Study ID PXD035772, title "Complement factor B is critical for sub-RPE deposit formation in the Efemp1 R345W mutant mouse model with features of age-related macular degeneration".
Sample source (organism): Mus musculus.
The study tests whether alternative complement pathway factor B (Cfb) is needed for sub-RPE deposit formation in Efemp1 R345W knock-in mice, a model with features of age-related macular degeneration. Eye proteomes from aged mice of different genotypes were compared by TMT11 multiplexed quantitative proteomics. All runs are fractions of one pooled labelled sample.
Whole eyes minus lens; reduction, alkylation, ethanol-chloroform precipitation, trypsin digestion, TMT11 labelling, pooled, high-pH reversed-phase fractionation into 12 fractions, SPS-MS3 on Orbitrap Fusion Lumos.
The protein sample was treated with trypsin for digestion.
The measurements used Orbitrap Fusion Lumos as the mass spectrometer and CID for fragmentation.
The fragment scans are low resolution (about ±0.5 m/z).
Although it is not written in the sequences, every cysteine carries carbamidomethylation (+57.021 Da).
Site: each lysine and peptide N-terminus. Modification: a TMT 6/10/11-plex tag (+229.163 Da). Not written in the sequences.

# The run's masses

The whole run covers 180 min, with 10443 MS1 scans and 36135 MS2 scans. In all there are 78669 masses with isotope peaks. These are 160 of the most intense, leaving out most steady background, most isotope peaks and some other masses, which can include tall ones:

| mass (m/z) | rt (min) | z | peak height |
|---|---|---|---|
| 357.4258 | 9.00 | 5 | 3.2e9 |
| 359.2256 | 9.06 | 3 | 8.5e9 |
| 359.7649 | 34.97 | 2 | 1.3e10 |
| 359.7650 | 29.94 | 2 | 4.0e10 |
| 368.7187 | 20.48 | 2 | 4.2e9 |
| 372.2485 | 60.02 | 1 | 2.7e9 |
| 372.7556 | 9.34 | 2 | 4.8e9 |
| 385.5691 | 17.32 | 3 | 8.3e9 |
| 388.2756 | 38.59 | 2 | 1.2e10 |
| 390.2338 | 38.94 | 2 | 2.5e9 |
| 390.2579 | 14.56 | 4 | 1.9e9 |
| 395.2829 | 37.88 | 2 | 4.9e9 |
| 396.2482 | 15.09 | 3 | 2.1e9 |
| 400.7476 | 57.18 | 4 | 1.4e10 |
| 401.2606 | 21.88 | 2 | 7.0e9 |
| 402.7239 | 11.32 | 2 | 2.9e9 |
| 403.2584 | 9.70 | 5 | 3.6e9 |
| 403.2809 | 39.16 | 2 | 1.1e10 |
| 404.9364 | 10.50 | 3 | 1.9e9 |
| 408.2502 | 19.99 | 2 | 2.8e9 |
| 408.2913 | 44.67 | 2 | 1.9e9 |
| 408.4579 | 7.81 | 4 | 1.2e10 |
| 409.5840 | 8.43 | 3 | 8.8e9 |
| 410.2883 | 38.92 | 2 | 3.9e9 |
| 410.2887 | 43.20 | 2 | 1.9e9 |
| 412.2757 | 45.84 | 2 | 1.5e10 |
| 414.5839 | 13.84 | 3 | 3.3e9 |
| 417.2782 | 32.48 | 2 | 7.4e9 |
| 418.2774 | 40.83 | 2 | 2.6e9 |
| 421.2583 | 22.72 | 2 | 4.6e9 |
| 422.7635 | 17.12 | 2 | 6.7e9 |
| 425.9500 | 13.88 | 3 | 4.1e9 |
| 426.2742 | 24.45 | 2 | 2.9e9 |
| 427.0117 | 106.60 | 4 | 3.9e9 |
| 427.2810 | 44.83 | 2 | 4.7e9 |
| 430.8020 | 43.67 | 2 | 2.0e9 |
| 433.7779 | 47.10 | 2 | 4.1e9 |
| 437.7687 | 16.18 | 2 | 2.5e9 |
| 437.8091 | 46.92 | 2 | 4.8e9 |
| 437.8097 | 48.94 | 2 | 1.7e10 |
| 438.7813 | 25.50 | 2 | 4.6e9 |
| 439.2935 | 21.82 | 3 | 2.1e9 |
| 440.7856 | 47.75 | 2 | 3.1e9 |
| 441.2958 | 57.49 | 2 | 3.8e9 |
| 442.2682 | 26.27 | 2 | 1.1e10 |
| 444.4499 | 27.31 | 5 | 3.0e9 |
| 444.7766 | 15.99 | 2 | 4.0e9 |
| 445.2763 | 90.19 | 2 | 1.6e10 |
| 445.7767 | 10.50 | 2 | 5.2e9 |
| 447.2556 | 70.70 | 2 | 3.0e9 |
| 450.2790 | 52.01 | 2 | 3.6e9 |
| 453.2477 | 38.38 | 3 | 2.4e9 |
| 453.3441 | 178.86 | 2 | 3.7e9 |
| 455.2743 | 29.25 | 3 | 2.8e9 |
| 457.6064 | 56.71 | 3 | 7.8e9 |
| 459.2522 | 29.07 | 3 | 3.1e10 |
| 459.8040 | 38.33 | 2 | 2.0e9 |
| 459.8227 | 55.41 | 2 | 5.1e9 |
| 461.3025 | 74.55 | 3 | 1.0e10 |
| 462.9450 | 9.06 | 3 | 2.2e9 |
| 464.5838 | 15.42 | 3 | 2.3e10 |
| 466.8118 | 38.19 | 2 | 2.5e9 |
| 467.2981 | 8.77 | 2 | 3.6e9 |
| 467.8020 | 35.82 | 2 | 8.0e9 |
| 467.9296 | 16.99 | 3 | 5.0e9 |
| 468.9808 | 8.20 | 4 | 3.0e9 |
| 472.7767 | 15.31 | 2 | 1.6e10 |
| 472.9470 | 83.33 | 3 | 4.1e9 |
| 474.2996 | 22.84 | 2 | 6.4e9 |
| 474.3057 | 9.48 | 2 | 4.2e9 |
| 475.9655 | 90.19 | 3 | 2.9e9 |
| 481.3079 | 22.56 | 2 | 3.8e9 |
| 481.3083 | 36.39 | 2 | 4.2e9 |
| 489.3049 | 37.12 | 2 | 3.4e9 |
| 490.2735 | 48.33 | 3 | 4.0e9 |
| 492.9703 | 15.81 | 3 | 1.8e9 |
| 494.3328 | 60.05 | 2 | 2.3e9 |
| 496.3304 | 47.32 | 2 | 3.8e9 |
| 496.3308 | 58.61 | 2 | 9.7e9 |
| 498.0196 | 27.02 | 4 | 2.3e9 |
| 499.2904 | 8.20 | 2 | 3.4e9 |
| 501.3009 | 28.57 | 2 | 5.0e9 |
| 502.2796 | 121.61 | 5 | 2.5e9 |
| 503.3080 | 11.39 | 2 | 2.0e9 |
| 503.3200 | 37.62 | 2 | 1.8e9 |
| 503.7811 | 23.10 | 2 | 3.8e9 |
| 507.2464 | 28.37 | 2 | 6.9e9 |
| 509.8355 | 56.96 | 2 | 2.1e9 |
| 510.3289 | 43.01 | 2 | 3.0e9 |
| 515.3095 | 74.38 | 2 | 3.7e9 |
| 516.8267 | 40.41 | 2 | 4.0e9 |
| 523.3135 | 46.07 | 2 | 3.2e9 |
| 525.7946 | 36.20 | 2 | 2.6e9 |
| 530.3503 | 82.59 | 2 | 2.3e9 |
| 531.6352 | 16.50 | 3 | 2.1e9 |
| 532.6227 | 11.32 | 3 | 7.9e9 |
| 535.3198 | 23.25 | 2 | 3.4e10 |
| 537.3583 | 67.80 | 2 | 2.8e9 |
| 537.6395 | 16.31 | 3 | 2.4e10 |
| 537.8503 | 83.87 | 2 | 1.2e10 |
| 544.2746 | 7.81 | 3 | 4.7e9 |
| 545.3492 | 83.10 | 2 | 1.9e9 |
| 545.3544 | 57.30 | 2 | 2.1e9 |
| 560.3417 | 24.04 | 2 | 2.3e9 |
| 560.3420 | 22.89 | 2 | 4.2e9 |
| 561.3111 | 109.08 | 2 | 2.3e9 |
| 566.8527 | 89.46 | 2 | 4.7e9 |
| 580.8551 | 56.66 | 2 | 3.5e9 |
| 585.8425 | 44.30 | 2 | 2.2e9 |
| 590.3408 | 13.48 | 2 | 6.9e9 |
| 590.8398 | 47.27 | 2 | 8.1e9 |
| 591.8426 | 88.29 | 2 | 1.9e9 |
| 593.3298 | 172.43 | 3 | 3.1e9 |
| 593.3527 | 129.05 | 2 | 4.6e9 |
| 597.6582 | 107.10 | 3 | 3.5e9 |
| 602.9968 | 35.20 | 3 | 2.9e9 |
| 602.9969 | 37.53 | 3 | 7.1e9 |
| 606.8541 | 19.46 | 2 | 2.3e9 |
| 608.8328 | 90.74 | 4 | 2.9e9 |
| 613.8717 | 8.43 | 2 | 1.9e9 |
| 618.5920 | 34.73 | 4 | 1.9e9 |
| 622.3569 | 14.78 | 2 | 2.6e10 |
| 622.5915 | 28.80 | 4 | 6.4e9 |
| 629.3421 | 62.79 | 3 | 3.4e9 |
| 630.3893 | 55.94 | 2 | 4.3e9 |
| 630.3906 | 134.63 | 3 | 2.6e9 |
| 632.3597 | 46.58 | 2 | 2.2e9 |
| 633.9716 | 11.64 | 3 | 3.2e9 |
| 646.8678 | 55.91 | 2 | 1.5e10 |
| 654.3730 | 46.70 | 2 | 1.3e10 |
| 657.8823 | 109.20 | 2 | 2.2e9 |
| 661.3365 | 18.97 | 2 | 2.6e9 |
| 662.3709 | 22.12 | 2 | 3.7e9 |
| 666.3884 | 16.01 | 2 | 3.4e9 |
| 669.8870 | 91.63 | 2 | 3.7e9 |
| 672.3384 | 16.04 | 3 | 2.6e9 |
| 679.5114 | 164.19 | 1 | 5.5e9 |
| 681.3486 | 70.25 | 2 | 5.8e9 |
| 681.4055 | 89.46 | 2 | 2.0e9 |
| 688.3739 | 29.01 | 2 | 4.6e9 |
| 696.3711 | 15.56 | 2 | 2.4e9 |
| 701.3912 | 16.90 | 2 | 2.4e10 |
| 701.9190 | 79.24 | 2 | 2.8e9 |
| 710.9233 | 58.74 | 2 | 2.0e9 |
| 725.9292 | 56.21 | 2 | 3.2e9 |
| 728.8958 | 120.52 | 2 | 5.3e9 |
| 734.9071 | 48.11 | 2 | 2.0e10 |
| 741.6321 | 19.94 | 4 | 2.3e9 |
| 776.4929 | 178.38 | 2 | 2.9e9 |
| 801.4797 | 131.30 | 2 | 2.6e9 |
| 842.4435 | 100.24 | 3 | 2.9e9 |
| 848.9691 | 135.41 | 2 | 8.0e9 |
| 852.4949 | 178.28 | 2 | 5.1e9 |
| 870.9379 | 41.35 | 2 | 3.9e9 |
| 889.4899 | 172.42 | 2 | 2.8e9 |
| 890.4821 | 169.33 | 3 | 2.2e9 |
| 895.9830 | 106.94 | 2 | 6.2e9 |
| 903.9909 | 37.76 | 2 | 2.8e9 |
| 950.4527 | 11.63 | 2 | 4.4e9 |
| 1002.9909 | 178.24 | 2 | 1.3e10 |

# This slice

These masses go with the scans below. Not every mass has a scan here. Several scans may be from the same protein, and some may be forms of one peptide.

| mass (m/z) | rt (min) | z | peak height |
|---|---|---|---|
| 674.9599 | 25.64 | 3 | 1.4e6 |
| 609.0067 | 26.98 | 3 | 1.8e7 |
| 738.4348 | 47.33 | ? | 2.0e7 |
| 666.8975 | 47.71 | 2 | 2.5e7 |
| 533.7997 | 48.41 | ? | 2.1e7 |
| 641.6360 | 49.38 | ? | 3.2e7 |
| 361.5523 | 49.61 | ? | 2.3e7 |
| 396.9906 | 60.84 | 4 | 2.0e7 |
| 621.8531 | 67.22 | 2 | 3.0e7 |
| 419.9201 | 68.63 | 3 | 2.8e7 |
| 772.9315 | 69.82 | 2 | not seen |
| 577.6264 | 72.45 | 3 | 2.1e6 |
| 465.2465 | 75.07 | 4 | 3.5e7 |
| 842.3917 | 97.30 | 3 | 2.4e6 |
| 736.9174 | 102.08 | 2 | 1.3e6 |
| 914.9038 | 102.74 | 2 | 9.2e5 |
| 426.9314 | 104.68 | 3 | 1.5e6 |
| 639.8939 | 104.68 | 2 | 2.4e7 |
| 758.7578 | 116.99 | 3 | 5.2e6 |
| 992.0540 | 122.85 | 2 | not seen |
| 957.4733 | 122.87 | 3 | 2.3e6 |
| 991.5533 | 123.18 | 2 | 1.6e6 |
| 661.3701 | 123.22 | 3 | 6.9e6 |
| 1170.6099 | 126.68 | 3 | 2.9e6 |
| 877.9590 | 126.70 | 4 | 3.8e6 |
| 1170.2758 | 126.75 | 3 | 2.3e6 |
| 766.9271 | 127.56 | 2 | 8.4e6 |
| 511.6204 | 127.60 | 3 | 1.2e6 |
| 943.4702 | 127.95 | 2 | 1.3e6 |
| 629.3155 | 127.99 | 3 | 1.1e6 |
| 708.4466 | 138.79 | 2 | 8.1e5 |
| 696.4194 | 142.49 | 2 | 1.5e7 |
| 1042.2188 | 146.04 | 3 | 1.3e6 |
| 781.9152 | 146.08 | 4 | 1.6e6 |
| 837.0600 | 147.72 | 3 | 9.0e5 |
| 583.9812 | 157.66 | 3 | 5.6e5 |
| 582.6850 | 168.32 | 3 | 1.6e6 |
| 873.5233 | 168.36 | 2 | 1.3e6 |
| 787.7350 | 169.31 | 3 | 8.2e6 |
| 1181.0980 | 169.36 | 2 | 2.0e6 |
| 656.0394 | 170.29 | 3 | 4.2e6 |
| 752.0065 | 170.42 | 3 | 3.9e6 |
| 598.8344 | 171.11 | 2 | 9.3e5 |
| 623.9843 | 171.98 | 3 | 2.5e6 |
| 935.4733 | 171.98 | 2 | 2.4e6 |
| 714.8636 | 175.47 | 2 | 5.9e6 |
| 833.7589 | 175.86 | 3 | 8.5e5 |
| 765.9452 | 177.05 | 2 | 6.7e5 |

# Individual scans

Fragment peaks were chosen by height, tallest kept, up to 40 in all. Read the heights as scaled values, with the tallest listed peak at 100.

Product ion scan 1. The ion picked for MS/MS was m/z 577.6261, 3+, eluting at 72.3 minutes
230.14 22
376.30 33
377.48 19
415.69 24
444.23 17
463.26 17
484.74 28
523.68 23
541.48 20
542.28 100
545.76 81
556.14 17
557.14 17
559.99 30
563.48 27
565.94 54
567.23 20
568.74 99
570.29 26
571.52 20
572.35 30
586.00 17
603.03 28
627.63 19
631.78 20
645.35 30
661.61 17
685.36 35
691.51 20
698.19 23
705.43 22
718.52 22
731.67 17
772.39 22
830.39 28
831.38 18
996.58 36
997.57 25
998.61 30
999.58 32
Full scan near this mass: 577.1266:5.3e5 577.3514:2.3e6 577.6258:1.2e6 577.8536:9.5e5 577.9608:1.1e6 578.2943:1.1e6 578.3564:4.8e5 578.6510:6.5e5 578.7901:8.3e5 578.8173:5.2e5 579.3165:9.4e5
Match: DVQLSEGQDAHFR 0.99
Peaks accounted for:
m/z 230.14: y3++
m/z 415.69: y7++
m/z 444.23: b2
m/z 523.68: y9++
m/z 572.35: b3
m/z 645.35: y5
m/z 685.36: b4
m/z 705.43: b11++
m/z 772.39: b5
m/z 830.39: y7
m/z 831.38: y7 isotope

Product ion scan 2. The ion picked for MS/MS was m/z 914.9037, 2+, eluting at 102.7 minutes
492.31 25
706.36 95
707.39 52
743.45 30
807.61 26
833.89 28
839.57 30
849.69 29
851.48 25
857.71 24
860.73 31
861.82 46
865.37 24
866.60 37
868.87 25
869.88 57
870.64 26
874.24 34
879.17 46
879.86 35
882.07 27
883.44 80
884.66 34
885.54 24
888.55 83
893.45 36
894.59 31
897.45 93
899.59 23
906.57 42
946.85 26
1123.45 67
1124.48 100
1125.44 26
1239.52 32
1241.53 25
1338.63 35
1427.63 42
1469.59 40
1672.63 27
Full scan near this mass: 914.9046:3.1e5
Match: MMVDCTCLGEGNGR 0.55
Peaks accounted for:
m/z 492.31: b2
m/z 706.36: b4
m/z 707.39: b4 isotope
m/z 866.60: b5
m/z 1123.45: y10

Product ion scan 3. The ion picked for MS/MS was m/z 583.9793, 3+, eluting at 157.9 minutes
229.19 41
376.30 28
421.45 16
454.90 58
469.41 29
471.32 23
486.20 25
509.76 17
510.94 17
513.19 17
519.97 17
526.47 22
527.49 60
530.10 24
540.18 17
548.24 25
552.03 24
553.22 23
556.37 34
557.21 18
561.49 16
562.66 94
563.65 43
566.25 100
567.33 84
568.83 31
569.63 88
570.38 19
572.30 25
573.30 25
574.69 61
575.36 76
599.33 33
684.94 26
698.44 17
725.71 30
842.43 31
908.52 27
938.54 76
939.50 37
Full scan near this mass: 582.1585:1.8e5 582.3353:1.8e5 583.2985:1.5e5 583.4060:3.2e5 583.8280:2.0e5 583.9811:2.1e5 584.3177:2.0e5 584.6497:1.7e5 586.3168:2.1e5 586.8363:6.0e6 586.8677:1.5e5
Match: none found

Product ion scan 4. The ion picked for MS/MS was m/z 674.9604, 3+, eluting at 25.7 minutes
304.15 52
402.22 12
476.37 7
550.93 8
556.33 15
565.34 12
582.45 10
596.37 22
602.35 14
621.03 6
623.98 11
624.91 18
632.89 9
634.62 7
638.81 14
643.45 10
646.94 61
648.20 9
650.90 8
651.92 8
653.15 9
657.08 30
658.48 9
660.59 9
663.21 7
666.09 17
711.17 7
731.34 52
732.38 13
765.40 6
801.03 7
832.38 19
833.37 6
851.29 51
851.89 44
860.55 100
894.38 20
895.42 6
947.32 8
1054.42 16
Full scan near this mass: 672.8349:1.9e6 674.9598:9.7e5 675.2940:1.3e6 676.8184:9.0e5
Match: DAGEYECHTPNTDER 0.99
Peaks accounted for:
m/z 304.15: y2
m/z 402.22: y3-NH3
m/z 476.37: y8-H2O++
m/z 556.33: y9-H2O++
m/z 565.34: y9++
m/z 596.37: b8++
m/z 602.35: b4
m/z 646.94: b9++
m/z 711.17: y11++
m/z 731.34: y6
m/z 732.38: y6 isotope
m/z 765.40: b5
m/z 832.38: y7
m/z 833.37: y7 isotope
m/z 851.29: b13-H2O++
m/z 860.55: b13++
m/z 894.38: b6
m/z 895.42: b6 isotope
m/z 1054.42: b7

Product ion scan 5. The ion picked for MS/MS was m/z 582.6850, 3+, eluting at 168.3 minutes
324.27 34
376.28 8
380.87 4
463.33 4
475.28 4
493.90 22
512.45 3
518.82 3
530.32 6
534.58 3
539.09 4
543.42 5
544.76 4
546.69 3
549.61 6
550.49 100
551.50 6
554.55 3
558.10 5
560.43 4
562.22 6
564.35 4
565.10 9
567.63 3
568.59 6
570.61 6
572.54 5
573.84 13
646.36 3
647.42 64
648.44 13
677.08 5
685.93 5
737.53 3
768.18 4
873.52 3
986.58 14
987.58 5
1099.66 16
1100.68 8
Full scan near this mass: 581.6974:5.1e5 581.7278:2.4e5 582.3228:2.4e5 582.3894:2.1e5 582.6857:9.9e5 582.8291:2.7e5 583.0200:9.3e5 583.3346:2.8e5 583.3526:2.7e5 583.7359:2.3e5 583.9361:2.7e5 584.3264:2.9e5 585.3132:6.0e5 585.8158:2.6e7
Match: LSLSEGGLIPSSK 0.99
Peaks accounted for:
m/z 324.27: y4++
m/z 376.28: y1
m/z 463.33: y2
m/z 493.90: b8++
m/z 543.42: b3
m/z 550.49: b9++ or y3
m/z 647.42: y4
m/z 648.44: y4 isotope
m/z 685.93: b12++
m/z 986.58: b8
m/z 1099.66: b9
m/z 1100.68: b9 isotope

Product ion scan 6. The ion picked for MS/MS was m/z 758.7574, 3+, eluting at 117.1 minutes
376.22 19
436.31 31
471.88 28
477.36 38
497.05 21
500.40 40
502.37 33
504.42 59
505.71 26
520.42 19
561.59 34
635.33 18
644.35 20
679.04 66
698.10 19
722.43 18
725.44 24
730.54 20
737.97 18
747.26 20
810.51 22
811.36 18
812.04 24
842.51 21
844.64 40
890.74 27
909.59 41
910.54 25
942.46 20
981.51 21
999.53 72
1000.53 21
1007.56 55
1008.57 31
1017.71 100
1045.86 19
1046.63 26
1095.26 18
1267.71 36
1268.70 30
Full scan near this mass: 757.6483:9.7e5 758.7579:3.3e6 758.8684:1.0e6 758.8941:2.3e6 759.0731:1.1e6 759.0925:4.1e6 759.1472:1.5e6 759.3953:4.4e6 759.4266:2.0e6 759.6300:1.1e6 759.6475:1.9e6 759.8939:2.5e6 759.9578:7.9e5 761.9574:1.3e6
Match: VAVDPVVTEQPSTSSATK 0.90
Peaks accounted for:
m/z 376.22: y1
m/z 477.36: y2
m/z 504.42: y8++
m/z 561.59: b9-H2O++
m/z 635.33: y4
m/z 722.43: y5
m/z 810.51: b6
m/z 890.74: b16-H2O++
m/z 909.59: b7
m/z 910.54: y7
m/z 1007.56: y8
m/z 1008.57: y8 isotope
m/z 1267.71: b10
m/z 1268.70: b10 isotope

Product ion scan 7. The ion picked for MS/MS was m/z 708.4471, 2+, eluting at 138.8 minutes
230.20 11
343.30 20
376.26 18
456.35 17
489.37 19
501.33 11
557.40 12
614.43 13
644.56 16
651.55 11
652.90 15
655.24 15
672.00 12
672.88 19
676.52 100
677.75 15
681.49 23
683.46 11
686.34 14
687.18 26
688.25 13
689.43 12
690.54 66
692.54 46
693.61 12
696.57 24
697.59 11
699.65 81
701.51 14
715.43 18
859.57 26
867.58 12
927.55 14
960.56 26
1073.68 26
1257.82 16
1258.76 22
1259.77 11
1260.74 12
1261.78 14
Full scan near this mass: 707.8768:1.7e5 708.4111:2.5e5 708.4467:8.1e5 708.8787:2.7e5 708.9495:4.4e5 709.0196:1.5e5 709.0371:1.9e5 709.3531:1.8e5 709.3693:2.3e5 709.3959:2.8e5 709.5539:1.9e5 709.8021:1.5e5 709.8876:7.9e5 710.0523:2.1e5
Match: LLTGSPELK 0.99
Peaks accounted for:
m/z 343.30: b1
m/z 376.26: y1
m/z 456.35: b2
m/z 489.37: y2
m/z 557.40: b3
m/z 614.43: b4
m/z 683.46: b5-H2O
m/z 699.65: precursor-H2O++
m/z 701.51: b5
m/z 715.43: y4
m/z 859.57: y6
m/z 927.55: b7
m/z 960.56: y7
m/z 1073.68: y8

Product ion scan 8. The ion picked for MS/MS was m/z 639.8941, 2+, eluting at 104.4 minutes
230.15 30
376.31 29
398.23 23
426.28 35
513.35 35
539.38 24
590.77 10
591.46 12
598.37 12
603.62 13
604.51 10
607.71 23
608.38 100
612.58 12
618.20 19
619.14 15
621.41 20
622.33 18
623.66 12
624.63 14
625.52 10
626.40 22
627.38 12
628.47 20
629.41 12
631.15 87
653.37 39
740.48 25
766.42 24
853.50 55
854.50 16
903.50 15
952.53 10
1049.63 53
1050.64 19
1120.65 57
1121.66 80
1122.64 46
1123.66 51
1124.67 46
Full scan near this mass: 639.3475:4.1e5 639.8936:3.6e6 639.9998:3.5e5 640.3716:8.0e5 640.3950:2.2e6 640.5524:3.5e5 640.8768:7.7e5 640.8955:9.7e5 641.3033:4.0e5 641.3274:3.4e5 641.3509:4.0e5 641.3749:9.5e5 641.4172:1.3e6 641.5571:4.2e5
Match: PVSINYK 0.99
Peaks accounted for:
m/z 376.31: y1
m/z 398.23: a2
m/z 426.28: b2
m/z 513.35: b3
m/z 539.38: y2
m/z 598.37: a4
m/z 608.38: b4-H2O
m/z 626.40: b4
m/z 631.15: precursor-H2O++
m/z 653.37: y3
m/z 740.48: b5
m/z 766.42: y4
m/z 853.50: y5
m/z 854.50: y5 isotope
m/z 903.50: b6
m/z 952.53: y6

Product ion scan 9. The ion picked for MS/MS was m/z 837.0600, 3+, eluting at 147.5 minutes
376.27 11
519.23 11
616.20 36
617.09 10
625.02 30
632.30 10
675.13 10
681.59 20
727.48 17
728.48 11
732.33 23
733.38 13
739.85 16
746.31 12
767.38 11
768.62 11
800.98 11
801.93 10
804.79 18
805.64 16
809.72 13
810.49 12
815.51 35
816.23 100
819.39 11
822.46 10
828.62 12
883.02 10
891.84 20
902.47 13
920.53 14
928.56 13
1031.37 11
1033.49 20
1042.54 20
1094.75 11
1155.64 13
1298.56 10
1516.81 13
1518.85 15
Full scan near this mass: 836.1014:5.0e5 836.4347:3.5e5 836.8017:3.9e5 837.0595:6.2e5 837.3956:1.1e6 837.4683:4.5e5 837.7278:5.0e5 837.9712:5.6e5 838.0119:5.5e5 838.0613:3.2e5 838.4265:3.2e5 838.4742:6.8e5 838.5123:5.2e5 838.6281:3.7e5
Match: LCSDQSLNTMVEAVGSHEM[Oxidation]R 0.90
Peaks accounted for:
m/z 625.02: b9++
m/z 681.59: b10-H2O++ or y12++
m/z 732.33: y6
m/z 733.38: y6 isotope
m/z 739.85: b11++
m/z 804.79: b12++
m/z 815.51: b5-H2O
m/z 902.47: y8
m/z 920.53: b6
m/z 1031.37: y9
m/z 1033.49: b7
m/z 1094.75: b18++

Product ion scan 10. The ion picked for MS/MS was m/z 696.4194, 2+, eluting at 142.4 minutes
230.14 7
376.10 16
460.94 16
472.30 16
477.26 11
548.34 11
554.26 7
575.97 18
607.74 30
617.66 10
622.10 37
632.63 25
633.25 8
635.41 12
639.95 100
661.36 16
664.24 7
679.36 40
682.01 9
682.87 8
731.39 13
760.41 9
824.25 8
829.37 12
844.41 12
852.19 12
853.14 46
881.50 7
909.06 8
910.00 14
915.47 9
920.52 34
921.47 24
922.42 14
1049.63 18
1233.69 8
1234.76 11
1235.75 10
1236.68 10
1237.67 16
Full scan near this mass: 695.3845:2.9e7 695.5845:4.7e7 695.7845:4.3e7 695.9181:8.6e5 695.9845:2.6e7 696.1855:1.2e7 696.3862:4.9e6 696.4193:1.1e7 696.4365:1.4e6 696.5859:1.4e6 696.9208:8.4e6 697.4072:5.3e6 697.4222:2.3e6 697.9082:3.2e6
Match: LECVLATK 0.99
Peaks accounted for:
m/z 460.94: y6++
m/z 472.30: b2
m/z 477.26: y2
m/z 548.34: y3
m/z 661.36: y4
m/z 731.39: b4
m/z 760.41: y5
m/z 844.41: b5
m/z 915.47: b6
m/z 920.52: y6
m/z 921.47: y6 isotope
m/z 1049.63: y7

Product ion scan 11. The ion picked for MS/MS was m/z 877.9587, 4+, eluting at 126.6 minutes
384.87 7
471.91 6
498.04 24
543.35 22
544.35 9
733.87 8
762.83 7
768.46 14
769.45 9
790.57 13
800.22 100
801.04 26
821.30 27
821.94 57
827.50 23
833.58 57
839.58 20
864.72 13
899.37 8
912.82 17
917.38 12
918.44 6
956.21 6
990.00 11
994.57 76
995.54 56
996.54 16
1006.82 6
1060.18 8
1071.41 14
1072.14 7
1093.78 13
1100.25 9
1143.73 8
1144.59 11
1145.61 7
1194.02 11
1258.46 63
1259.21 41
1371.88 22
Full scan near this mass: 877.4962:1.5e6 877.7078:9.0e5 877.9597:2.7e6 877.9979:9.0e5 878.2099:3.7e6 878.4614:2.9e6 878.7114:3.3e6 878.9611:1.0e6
Match: LGLTEQASDPKPGASTEGSTEPEPQPLTGR 0.90
Peaks accounted for:
m/z 384.87: y7++
m/z 471.91: b7++
m/z 498.04: y9++
m/z 543.35: y5
m/z 544.35: y5 isotope
m/z 768.46: y7
m/z 769.45: y7 isotope
m/z 800.22: y15++ or b11++
m/z 827.50: y22+++
m/z 912.82: b14++
m/z 994.57: y9
m/z 995.54: y9 isotope
m/z 1006.82: b16++
m/z 1071.41: b17++
m/z 1144.59: b9
m/z 1145.61: b9 isotope
m/z 1194.02: b20++
m/z 1258.46: b21++

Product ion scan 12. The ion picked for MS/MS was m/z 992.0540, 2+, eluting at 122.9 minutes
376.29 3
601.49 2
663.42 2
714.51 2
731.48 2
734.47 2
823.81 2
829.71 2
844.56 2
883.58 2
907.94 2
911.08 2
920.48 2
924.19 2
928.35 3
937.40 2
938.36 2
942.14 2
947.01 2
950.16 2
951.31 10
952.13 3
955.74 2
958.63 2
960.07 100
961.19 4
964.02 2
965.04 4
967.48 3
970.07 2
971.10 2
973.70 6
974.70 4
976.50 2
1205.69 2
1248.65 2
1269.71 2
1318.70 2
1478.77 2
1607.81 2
Match: SGNIINM[Oxidation]SSVASSIK selected as M+1 0.80; else SGNIIN[Deamidated]M[Oxidation]SSVASSIK 0.05
Peaks accounted for (best match):
m/z 376.29: y1
m/z 601.49: b4
m/z 663.42: y4
m/z 734.47: y5
m/z 958.63: b7-NH3
m/z 1248.65: b10

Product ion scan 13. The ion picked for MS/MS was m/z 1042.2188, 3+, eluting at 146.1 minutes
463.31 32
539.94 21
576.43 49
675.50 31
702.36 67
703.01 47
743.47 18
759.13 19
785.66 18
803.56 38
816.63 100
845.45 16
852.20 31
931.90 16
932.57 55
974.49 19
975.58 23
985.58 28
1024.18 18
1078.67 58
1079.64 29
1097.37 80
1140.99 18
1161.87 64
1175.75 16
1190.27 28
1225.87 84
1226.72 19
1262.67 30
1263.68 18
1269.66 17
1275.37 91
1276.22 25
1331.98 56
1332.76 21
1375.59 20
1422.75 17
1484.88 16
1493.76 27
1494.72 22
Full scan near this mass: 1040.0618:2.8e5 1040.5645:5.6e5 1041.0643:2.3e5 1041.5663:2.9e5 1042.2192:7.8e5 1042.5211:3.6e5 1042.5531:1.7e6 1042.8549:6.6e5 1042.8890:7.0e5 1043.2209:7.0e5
Match: KYEAQPLDLDACSQDEGAVISK 0.99
Peaks accounted for:
m/z 463.31: y2
m/z 539.94: b5++
m/z 576.43: y3
m/z 675.50: y4
m/z 702.36: b8++
m/z 759.13: b9++
m/z 803.56: y6
m/z 816.63: b10++
m/z 852.20: b11++
m/z 931.90: b12++
m/z 932.57: y7
m/z 975.58: y16++ or b13++
m/z 1024.18: y17++
m/z 1078.67: b5
m/z 1079.64: b5 isotope
m/z 1097.37: b15++
m/z 1161.87: b16++
m/z 1175.75: b6 or y9
m/z 1190.27: b17++
m/z 1225.87: b18++
m/z 1262.67: y10
m/z 1263.68: y10 isotope
m/z 1269.66: y21++
m/z 1275.37: b19++
m/z 1331.98: b20++
m/z 1375.59: b21++
m/z 1422.75: y11
m/z 1493.76: y12
m/z 1494.72: y12 isotope

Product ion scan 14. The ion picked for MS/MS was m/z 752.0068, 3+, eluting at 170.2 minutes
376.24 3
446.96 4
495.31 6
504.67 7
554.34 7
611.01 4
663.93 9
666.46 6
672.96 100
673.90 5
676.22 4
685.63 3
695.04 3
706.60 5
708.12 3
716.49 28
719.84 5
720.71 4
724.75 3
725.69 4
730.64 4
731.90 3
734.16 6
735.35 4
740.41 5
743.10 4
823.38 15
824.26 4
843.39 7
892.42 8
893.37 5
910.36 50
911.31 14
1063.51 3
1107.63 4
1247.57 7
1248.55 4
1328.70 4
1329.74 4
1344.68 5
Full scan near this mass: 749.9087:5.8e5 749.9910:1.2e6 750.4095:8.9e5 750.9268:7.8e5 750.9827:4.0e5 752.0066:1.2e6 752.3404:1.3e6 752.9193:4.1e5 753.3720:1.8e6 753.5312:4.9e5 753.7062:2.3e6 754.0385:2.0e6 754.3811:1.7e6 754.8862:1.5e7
Match: CDNGFSPPSGYSW[Trp->Kynurenin]DYLR 0.35
Peaks accounted for:
m/z 663.93: y11-H2O++
m/z 672.96: y11++
m/z 676.22: b4
m/z 716.49: y12++
m/z 823.38: b5
m/z 824.26: b5 isotope
m/z 843.39: y6
m/z 892.42: b6-H2O
m/z 910.36: b6
m/z 911.31: b6 isotope
m/z 1063.51: y8
m/z 1247.57: y10
m/z 1344.68: y11

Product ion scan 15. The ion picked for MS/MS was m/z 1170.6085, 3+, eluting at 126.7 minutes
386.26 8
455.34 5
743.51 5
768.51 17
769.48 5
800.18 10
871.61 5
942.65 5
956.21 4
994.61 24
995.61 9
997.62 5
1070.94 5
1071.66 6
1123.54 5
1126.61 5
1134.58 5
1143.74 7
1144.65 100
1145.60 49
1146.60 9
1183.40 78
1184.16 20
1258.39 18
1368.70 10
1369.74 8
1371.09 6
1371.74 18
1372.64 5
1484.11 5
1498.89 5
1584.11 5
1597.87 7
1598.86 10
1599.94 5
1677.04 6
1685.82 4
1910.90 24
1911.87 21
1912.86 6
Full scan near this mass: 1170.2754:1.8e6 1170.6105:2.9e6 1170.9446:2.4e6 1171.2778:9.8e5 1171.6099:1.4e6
Match: LGLTEQASDPKPGASTEGSTEPEPQPLTGR selected as M+1 0.85
Peaks accounted for:
m/z 743.51: b5
m/z 768.51: y7
m/z 769.48: y7 isotope
m/z 800.18: b11++ or y15++
m/z 871.61: b6
m/z 942.65: b7
m/z 994.61: y9
m/z 995.61: y9 isotope
m/z 997.62: b16-H2O++
m/z 1123.54: y10
m/z 1126.61: b9-H2O
m/z 1144.65: b9
m/z 1145.60: b9 isotope
m/z 1183.40: y21++
m/z 1258.39: b21++
m/z 1368.70: y13
m/z 1369.74: y13 isotope
m/z 1371.09: b23++
m/z 1484.11: b25++
m/z 1498.89: y27++
m/z 1584.11: y29++
m/z 1598.86: y15 or b11
m/z 1685.82: y16
m/z 1910.90: y19
m/z 1911.87: y19 isotope

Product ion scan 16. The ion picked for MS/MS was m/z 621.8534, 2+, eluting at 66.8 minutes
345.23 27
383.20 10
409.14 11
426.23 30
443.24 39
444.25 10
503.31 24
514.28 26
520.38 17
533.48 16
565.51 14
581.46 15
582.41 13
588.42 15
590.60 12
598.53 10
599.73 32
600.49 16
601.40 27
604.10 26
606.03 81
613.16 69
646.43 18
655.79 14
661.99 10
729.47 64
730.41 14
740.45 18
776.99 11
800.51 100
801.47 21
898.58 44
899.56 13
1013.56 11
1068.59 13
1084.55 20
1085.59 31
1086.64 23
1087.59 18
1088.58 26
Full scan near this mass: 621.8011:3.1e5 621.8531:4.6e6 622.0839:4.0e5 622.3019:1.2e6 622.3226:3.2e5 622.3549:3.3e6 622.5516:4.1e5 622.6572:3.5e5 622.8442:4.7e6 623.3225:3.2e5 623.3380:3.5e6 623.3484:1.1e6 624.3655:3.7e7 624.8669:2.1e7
Match: DGTLLAPGNR 0.99
Peaks accounted for:
m/z 345.23: b1
m/z 426.23: y4-NH3
m/z 443.24: y4
m/z 444.25: y4 isotope
m/z 503.31: b3
m/z 514.28: y5
m/z 588.42: a4
m/z 613.16: precursor-H2O++
m/z 729.47: b5
m/z 730.41: b5 isotope
m/z 740.45: y7
m/z 800.51: b6
m/z 801.47: b6 isotope
m/z 898.58: y9
m/z 899.56: y9 isotope
m/z 1068.59: b9

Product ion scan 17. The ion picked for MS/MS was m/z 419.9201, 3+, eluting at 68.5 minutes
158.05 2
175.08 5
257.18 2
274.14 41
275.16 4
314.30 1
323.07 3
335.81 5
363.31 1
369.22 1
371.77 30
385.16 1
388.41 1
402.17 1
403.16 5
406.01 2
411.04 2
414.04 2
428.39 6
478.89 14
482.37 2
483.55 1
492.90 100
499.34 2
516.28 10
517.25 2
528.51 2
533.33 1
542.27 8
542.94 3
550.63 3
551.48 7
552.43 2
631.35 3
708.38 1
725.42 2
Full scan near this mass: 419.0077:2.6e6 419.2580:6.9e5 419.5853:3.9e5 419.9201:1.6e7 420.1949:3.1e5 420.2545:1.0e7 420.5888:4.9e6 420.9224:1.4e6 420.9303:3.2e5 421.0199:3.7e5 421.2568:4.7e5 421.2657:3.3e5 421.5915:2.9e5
Match: RLQDLEVR 0.99
Peaks accounted for:
m/z 175.08: y1
m/z 274.14: y2
m/z 371.77: b4++
m/z 403.16: y3
m/z 482.37: b2-NH3
m/z 492.90: b6++
m/z 516.28: y4
m/z 517.25: y4 isotope
m/z 542.27: b7++
m/z 631.35: y5

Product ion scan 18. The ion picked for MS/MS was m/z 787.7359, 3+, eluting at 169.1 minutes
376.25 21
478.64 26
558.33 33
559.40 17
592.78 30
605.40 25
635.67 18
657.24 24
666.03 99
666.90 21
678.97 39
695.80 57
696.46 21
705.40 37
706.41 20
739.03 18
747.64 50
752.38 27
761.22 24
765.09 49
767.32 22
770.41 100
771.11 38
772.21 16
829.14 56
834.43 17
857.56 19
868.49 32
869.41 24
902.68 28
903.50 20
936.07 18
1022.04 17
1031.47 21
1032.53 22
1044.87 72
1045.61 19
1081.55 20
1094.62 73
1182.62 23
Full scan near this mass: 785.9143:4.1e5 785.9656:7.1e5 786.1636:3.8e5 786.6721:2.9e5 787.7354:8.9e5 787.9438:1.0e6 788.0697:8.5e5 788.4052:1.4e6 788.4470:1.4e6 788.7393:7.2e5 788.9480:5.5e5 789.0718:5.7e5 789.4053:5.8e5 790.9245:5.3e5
Match: IVSGAAETDQEYYFGQVVR 0.90
Peaks accounted for:
m/z 558.33: y5
m/z 666.03: b11++
m/z 705.40: y6
m/z 706.41: y6 isotope
m/z 747.64: b12++
m/z 829.14: b13++
m/z 857.56: b7
m/z 868.49: y7
m/z 902.68: b14++
m/z 1031.47: y8
m/z 1044.87: b17++

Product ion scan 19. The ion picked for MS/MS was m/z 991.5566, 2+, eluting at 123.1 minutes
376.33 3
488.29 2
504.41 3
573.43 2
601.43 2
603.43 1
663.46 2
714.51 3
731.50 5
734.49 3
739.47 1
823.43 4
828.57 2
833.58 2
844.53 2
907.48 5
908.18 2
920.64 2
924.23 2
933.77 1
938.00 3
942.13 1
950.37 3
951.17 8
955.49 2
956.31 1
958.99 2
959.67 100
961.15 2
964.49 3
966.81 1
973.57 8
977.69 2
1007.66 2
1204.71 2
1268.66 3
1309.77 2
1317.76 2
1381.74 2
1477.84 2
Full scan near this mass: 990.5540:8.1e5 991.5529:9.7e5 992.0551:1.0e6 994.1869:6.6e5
Match: SGNIINM[Oxidation]SSVASSIK 0.90
Peaks accounted for:
m/z 376.33: y1
m/z 488.29: b3
m/z 504.41: y8++
m/z 601.43: b4
m/z 663.46: y4
m/z 714.51: b5
m/z 734.49: y5
m/z 828.57: b6
m/z 833.58: y6
m/z 920.64: y7
m/z 1268.66: y10
m/z 1477.84: y12-NH3

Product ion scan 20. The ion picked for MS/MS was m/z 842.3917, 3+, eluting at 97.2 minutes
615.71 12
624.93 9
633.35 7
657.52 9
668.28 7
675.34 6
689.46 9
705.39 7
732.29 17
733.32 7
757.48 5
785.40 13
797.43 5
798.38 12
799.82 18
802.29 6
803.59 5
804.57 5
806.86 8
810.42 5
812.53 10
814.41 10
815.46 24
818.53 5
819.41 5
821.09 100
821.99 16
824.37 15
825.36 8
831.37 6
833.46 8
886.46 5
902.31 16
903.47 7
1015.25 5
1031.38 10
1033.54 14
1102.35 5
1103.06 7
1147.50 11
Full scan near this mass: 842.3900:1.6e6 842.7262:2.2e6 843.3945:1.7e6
Relative to scan 9, the neutral mass is about 16.00 Da heavier. Recurring here: that scan's b7, b9++, y6, y8 and y9. Shifted by that mass, divided by the ion's charge: scan 9's b12++ to 812.53.
Match: LCSDQSLNTM[Oxidation]VEAVGSHEM[Oxidation]R 0.99
Peaks accounted for:
m/z 624.93: b9++
m/z 675.34: y5
m/z 705.39: b4
m/z 732.29: y6
m/z 733.32: y6 isotope
m/z 812.53: b12++
m/z 814.41: y7-NH3
m/z 815.46: b5-H2O
m/z 831.37: y7
m/z 833.46: b5
m/z 902.31: y8
m/z 1031.38: y9
m/z 1033.54: b7
m/z 1147.50: b8

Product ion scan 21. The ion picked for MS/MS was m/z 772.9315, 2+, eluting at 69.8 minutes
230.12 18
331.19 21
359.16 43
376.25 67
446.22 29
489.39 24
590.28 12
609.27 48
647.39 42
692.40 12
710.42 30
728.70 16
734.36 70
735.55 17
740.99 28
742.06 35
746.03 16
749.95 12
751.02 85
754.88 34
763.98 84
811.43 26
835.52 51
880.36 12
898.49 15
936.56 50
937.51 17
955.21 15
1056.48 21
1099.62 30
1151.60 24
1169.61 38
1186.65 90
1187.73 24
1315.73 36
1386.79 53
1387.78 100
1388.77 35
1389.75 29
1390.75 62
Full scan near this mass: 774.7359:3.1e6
Match: ESYTTSGTLK 0.99
Peaks accounted for:
m/z 331.19: a1
m/z 359.16: b1
m/z 376.25: y1
m/z 446.22: b2
m/z 489.39: y2
m/z 590.28: y3
m/z 609.27: b3
m/z 647.39: y4
m/z 692.40: b4-H2O
m/z 710.42: b4
m/z 734.36: y5
m/z 735.55: y5 isotope
m/z 763.98: precursor-H2O++
m/z 811.43: b5
m/z 835.52: y6
m/z 880.36: b6-H2O
m/z 898.49: b6
m/z 936.56: y7
m/z 937.51: y7 isotope
m/z 1056.48: b8
m/z 1099.62: y8
m/z 1151.60: b9-H2O
m/z 1169.61: b9
m/z 1186.65: y9
m/z 1187.73: y9 isotope

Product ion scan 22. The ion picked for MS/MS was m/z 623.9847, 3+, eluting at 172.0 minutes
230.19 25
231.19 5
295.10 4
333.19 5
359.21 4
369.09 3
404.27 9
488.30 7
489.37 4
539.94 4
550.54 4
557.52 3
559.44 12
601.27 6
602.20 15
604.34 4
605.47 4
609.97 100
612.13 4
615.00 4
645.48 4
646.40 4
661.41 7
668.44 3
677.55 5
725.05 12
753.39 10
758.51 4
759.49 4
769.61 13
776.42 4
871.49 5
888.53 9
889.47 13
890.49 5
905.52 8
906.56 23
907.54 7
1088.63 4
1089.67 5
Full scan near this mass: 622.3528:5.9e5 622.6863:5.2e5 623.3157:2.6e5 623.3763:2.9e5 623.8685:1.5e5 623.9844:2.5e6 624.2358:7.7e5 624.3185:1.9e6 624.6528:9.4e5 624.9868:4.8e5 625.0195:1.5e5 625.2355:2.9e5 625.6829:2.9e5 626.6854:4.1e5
Match: AM[Oxidation]GFTPLDMGSLASAR 0.90
Peaks accounted for:
m/z 333.19: y3
m/z 404.27: y4
m/z 539.94: b8++
m/z 559.44: y11++
m/z 604.34: y6
m/z 605.47: b9++
m/z 609.97: y12++
m/z 661.41: y7
m/z 668.44: b11-H2O++
m/z 677.55: b11++
m/z 725.05: b12-H2O++
m/z 753.39: b5
m/z 769.61: b13++
m/z 776.42: y15-H2O++
m/z 889.47: y9-H2O
m/z 890.49: y9-H2O isotope

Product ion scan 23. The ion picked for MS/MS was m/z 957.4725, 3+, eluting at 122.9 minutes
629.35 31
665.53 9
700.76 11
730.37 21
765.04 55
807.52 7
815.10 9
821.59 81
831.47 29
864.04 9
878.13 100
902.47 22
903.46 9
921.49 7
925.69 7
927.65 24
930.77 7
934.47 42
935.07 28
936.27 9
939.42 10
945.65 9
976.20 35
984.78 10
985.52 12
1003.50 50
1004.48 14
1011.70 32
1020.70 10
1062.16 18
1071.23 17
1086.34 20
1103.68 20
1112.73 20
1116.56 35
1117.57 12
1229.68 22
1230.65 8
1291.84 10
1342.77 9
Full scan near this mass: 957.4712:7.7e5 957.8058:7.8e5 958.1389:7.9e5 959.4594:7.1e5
Match: CQLSHEGCQAQLLITATTPQDGGR 0.99
Peaks accounted for:
m/z 629.35: y6
m/z 665.53: b9++
m/z 700.76: b10++
m/z 730.37: y7
m/z 765.04: b11++
m/z 821.59: b12++
m/z 831.47: y8
m/z 878.13: b13++
m/z 902.47: y9
m/z 903.46: y9 isotope
m/z 925.69: b14-H2O++
m/z 934.47: b14++
m/z 976.20: b15-H2O++
m/z 1003.50: y10
m/z 1004.48: y10 isotope
m/z 1011.70: b16-H2O++
m/z 1020.70: b16++
m/z 1062.16: b17-H2O++
m/z 1071.23: b17++
m/z 1112.73: b18-H2O++
m/z 1116.56: y11
m/z 1117.57: y11 isotope
m/z 1229.68: y12
m/z 1230.65: y12 isotope
m/z 1291.84: b21++
m/z 1342.77: y13

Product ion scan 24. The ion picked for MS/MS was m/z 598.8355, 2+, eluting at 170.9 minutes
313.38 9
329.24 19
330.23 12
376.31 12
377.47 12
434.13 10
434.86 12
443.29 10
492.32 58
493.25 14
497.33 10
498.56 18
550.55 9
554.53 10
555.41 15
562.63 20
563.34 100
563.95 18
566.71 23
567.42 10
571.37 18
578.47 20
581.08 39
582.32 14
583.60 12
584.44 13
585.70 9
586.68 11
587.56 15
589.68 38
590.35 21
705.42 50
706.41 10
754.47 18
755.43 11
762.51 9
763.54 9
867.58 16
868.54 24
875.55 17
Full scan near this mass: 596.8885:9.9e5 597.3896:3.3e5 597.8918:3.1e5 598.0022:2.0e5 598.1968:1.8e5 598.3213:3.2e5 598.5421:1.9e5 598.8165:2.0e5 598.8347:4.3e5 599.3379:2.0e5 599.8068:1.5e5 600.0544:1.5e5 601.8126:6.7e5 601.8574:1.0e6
Match: NVFDGIFR 0.90
Peaks accounted for:
m/z 443.29: b2
m/z 492.32: y4
m/z 493.25: y4 isotope
m/z 589.68: precursor-H2O++
m/z 705.42: b4
m/z 706.41: b4 isotope
m/z 754.47: y6
m/z 755.43: y6 isotope
m/z 762.51: b5
m/z 875.55: b6

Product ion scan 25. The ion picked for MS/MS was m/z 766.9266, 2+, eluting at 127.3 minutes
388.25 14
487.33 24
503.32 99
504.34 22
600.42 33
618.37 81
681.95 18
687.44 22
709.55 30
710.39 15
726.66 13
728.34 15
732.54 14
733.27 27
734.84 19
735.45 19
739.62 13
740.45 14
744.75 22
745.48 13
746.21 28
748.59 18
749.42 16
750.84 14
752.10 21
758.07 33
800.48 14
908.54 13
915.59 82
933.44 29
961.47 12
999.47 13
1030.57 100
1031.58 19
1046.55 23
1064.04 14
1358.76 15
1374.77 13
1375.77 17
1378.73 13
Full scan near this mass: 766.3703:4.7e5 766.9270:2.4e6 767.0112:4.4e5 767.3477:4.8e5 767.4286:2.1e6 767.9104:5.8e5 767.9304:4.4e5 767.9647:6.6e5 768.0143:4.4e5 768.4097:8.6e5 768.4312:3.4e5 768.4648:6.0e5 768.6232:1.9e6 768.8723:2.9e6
Match: GTVLSIDDSLQR 0.99
Peaks accounted for:
m/z 388.25: b2
m/z 487.33: b3
m/z 503.32: y4
m/z 504.34: y4 isotope
m/z 600.42: b4
m/z 618.37: y5
m/z 687.44: b5
m/z 733.27: y6
m/z 758.07: precursor-H2O++
m/z 800.48: b6
m/z 915.59: b7
m/z 933.44: y8
m/z 1030.57: b8
m/z 1031.58: b8 isotope
m/z 1046.55: y9
m/z 1358.76: b11

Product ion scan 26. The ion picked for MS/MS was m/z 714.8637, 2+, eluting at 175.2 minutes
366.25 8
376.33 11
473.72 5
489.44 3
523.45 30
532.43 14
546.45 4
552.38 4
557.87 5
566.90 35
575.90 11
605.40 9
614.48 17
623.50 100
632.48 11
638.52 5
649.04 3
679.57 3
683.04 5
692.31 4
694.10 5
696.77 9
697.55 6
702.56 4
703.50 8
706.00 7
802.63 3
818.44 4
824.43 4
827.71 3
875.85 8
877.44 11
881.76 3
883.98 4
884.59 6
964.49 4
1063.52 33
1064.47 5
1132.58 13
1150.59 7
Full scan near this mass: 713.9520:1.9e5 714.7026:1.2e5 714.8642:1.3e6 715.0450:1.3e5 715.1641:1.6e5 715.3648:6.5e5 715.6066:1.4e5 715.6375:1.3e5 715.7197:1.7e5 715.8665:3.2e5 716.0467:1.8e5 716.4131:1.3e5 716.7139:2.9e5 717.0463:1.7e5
Match: DPYSGQSVSLF 0.99
Peaks accounted for:
m/z 366.25: y3
m/z 552.38: y5
m/z 605.40: b3
m/z 692.31: b4
m/z 706.00: precursor-H2O++
m/z 824.43: y8
m/z 877.44: b6
m/z 964.49: b7
m/z 1063.52: b8
m/z 1064.47: b8 isotope
m/z 1132.58: b9-H2O
m/z 1150.59: b9

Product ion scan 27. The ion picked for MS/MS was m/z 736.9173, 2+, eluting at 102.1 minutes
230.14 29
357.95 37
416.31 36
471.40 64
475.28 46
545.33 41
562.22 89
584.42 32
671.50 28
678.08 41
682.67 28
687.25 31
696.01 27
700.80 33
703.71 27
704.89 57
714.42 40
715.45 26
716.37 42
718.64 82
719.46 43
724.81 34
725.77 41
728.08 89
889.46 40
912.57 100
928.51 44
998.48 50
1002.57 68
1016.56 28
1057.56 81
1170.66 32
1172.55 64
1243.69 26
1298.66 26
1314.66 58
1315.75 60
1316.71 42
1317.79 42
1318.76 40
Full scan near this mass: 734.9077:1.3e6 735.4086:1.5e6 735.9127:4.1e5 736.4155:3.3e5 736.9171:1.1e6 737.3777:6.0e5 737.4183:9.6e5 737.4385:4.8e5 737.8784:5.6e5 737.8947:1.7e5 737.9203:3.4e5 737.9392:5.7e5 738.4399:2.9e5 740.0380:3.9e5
Match: AGILSQEELQR 0.99
Peaks accounted for:
m/z 416.31: y3
m/z 471.40: b3
m/z 545.33: y4
m/z 584.42: b4
m/z 671.50: b5
m/z 728.08: precursor-H2O++
m/z 889.46: y7
m/z 928.51: b7
m/z 1002.57: y8
m/z 1057.56: b8
m/z 1170.66: b9
m/z 1172.55: y10
m/z 1298.66: b10

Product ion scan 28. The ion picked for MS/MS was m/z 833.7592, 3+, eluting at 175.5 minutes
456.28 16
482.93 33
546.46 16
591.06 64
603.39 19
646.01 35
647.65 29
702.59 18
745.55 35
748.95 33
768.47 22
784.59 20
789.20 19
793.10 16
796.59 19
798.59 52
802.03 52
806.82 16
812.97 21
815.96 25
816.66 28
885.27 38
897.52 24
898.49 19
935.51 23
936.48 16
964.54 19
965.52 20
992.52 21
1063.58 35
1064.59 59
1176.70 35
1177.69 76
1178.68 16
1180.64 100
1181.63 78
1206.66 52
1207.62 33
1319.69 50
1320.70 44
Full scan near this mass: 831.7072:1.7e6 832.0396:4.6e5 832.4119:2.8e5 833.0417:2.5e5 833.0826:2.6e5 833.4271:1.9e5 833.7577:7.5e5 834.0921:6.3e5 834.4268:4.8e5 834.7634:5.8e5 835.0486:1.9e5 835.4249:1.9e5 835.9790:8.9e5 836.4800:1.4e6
Match: IDSAEW[Trp->Kynurenin]GVDLPSVEAQLGSHR 0.35
Peaks accounted for:
m/z 456.28: y4
m/z 546.46: b8++
m/z 591.06: y11++
m/z 647.65: y12++
m/z 745.55: b5 or y14-H2O++
m/z 768.47: y7
m/z 793.10: b13-H2O++
m/z 802.03: b13++
m/z 897.52: y8
m/z 935.51: b6
m/z 936.48: b6 isotope
m/z 964.54: a7
m/z 992.52: b7
m/z 1180.64: y11
m/z 1181.63: y11 isotope
m/z 1206.66: b9
m/z 1207.62: b9 isotope
m/z 1319.69: b10
m/z 1320.70: b10 isotope

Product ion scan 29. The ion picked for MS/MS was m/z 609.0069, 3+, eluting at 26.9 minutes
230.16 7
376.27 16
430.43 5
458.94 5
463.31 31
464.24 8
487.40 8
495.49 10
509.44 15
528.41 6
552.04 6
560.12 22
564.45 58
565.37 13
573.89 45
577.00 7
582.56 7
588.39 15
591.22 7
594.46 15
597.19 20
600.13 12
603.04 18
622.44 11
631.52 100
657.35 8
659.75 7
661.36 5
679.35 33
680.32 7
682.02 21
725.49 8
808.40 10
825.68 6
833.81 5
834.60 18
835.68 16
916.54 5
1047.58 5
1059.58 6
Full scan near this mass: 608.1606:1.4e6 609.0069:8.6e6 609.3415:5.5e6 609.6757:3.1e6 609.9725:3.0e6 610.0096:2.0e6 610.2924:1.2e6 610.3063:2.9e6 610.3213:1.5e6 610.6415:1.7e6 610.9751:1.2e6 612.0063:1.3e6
Match: RVVSTSGTEDTSK 0.99
Peaks accounted for:
m/z 376.27: y1
m/z 430.43: b6++
m/z 458.94: b7++
m/z 463.31: y2
m/z 464.24: y2 isotope
m/z 509.44: b8++
m/z 564.45: y3
m/z 565.37: y3 isotope
m/z 573.89: b9++
m/z 603.04: precursor-H2O+++
m/z 622.44: b10-H2O++
m/z 631.52: b10++
m/z 661.36: y4-H2O
m/z 679.35: y4
m/z 680.32: y4 isotope
m/z 682.02: b11++
m/z 725.49: b12++
m/z 808.40: y5
m/z 916.54: b7

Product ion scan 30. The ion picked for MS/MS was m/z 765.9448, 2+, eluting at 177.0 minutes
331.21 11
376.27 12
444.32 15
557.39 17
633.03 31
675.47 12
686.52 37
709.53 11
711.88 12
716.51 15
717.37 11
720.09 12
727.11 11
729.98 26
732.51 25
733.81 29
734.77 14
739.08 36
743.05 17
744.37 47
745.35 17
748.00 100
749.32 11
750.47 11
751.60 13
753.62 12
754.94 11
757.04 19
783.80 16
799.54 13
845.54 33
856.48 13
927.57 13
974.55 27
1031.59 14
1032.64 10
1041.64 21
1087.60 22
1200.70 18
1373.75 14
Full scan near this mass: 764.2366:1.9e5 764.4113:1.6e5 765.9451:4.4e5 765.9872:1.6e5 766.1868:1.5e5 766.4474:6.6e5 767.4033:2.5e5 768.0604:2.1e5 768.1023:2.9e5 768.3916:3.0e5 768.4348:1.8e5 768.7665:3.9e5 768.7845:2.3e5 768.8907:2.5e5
Match: TLLELGANPAFR 0.99
Peaks accounted for:
m/z 331.21: b1
m/z 376.27: y3-NH3
m/z 444.32: b2
m/z 557.39: b3
m/z 675.47: y6
m/z 686.52: b4
m/z 732.51: y7
m/z 757.04: precursor-H2O++
m/z 799.54: b5
m/z 845.54: y8
m/z 856.48: b6
m/z 927.57: b7
m/z 974.55: y9
m/z 1041.64: b8
m/z 1087.60: y10
m/z 1200.70: y11

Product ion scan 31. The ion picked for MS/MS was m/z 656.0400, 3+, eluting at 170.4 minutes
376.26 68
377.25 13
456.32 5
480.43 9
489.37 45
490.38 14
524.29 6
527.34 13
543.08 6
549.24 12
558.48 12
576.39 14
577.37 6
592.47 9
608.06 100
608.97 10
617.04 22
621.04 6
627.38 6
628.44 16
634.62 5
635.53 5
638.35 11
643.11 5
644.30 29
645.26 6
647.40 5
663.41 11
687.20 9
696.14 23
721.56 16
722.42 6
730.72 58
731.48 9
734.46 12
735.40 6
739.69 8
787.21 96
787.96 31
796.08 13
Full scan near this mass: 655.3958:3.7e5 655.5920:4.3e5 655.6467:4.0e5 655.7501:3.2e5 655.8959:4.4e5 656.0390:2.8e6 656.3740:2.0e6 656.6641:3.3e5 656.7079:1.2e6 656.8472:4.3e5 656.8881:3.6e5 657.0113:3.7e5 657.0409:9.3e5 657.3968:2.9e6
Relative to scan 19, this peptide measures about 16.00 Da lighter. The peaks in common include that scan's y1, y4 and y5.
Match: SGNIINMSSVASSIK 0.90
Peaks accounted for:
m/z 376.26: y1
m/z 377.25: y1 isotope
m/z 480.43: b7++
m/z 489.37: y2
m/z 490.38: y2 isotope
m/z 576.39: y3
m/z 577.37: y3 isotope
m/z 608.06: b10-H2O++
m/z 617.04: b10++
m/z 663.41: y4
m/z 696.14: b12++
m/z 734.46: y5
m/z 735.40: y5 isotope
m/z 739.69: b13++ or y12++
m/z 796.08: b14++

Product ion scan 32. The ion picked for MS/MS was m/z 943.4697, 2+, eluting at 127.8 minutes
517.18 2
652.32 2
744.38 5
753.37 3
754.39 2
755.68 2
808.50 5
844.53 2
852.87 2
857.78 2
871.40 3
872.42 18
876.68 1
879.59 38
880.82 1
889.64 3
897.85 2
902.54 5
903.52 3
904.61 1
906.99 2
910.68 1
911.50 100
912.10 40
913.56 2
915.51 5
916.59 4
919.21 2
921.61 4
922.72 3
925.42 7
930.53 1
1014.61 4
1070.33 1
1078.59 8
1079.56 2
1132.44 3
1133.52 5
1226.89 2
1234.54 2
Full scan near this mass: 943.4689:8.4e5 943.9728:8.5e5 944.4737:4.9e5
Match: AM[Oxidation]GFTPLDM[Oxidation]GSLASAR 0.90
Peaks accounted for:
m/z 517.18: y5
m/z 753.37: b5
m/z 754.39: b5 isotope
m/z 808.50: y8
m/z 1078.59: b8
m/z 1079.56: b8 isotope
m/z 1133.52: y11

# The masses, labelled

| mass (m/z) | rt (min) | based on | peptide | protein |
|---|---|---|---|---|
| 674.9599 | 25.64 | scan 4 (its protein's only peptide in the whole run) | DAGEYECHTPNTDER | Igsf3 (rests on one peptide) |
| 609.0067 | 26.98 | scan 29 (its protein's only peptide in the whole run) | RVVSTSGTEDTSK | Pnpla6 (rests on one peptide) |
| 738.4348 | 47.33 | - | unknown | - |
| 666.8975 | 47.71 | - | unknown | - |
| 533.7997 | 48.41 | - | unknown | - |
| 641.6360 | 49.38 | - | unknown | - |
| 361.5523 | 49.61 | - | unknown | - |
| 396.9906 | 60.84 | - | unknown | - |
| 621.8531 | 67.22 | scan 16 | DGTLLAPGNR | Obscn |
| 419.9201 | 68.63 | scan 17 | RLQDLEVR | Obscn |
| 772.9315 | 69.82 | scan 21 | ESYTTSGTLK | Dsg1a (or a close relative) |
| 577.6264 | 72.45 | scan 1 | DVQLSEGQDAHFR | Obscn |
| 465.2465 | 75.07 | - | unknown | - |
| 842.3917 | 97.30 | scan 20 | LCSDQSLNTM[Oxidation]VEAVGSHEM[Oxidation]R | Plin4 |
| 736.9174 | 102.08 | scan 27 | AGILSQEELQR | Plec |
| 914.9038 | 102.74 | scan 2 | MMVDCTCLGEGNGR (uncertain) | Fn1, if the peptide is right |
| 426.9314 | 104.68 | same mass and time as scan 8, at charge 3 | PVSINYK | Fn1 |
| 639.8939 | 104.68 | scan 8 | PVSINYK | Fn1 |
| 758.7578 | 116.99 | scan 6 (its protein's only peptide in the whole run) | VAVDPVVTEQPSTSSATK | Phip (rests on one peptide) |
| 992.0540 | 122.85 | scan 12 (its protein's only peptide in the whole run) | SGNIINM[Oxidation]SSVASSIK selected as M+1 (uncertain) | Bdh2 (rests on one peptide) |
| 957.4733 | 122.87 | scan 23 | CQLSHEGCQAQLLITATTPQDGGR | Obscn |
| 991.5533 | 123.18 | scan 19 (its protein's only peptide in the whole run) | SGNIINM[Oxidation]SSVASSIK | Bdh2 (rests on one peptide) |
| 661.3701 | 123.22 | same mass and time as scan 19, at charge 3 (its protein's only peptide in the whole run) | SGNIINM[Oxidation]SSVASSIK | Bdh2 (rests on one peptide) |
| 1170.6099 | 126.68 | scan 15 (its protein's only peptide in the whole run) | LGLTEQASDPKPGASTEGSTEPEPQPLTGR selected as M+1 | Terf2ip (rests on one peptide) |
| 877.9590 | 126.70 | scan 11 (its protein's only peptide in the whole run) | LGLTEQASDPKPGASTEGSTEPEPQPLTGR | Terf2ip (rests on one peptide) |
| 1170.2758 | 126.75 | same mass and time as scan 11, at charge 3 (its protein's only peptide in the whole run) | LGLTEQASDPKPGASTEGSTEPEPQPLTGR | Terf2ip (rests on one peptide) |
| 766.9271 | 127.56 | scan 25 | GTVLSIDDSLQR | Dsg1a (or a close relative) |
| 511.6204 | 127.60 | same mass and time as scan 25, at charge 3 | GTVLSIDDSLQR | Dsg1a (or a close relative) |
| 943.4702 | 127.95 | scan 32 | AM[Oxidation]GFTPLDM[Oxidation]GSLASAR | Steap3 |
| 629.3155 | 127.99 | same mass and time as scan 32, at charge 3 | AM[Oxidation]GFTPLDM[Oxidation]GSLASAR | Steap3 |
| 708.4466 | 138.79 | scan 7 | LLTGSPELK | Dcps |
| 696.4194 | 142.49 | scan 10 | LECVLATK | Obscn |
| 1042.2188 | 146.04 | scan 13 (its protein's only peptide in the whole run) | KYEAQPLDLDACSQDEGAVISK | Tacc1 (rests on one peptide) |
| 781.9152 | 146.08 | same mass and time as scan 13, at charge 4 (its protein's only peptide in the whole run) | KYEAQPLDLDACSQDEGAVISK | Tacc1 (rests on one peptide) |
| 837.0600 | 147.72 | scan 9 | LCSDQSLNTMVEAVGSHEM[Oxidation]R | Plin4 |
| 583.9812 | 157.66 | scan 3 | unknown | - |
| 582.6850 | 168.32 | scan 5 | LSLSEGGLIPSSK | Chmp7 |
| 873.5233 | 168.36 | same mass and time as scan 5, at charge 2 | LSLSEGGLIPSSK | Chmp7 |
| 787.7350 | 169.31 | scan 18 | IVSGAAETDQEYYFGQVVR | Cfh |
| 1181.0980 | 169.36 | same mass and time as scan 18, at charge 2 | IVSGAAETDQEYYFGQVVR | Cfh |
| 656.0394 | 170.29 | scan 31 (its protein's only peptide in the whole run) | SGNIINMSSVASSIK | Bdh2 (rests on one peptide) |
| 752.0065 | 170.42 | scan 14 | CDNGFSPPSGYSW[Trp->Kynurenin]DYLR (only a guess) | Cfh, if the peptide is right |
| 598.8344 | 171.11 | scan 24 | NVFDGIFR | Atp2b2 |
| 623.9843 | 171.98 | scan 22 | AM[Oxidation]GFTPLDMGSLASAR | Steap3 |
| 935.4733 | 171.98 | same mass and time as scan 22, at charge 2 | AM[Oxidation]GFTPLDMGSLASAR | Steap3 |
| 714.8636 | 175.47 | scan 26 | DPYSGQSVSLF | Plec |
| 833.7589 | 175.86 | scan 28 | IDSAEW[Trp->Kynurenin]GVDLPSVEAQLGSHR (only a guess) | Plec, if the peptide is right |
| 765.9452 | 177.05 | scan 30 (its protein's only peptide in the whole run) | TLLELGANPAFR | Clip4 (rests on one peptide) |

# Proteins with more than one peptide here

- Scans 1, 10, 16, 17 and 23: 5 peptides of Obscurin (Obscn, A2AAJ9). These scans cover residues 336-343, 3573-3596, 5204-5216, 5866-5873 and 7093-7102 of its 8886 residues.
- Scans 21 and 25: 2 peptides of Desmoglein-1-alpha (Dsg1a, Q61495). These scans cover residues 462-473 and 858-867 of its 1057 residues. Each could also come from a close relative.
- Scans 26 and 27: 2 peptides of Plectin (Plec, Q9QXS1). These scans cover residues 2805-2815 and 3251-3261 of its 4691 residues. Scan 28 may belong here too.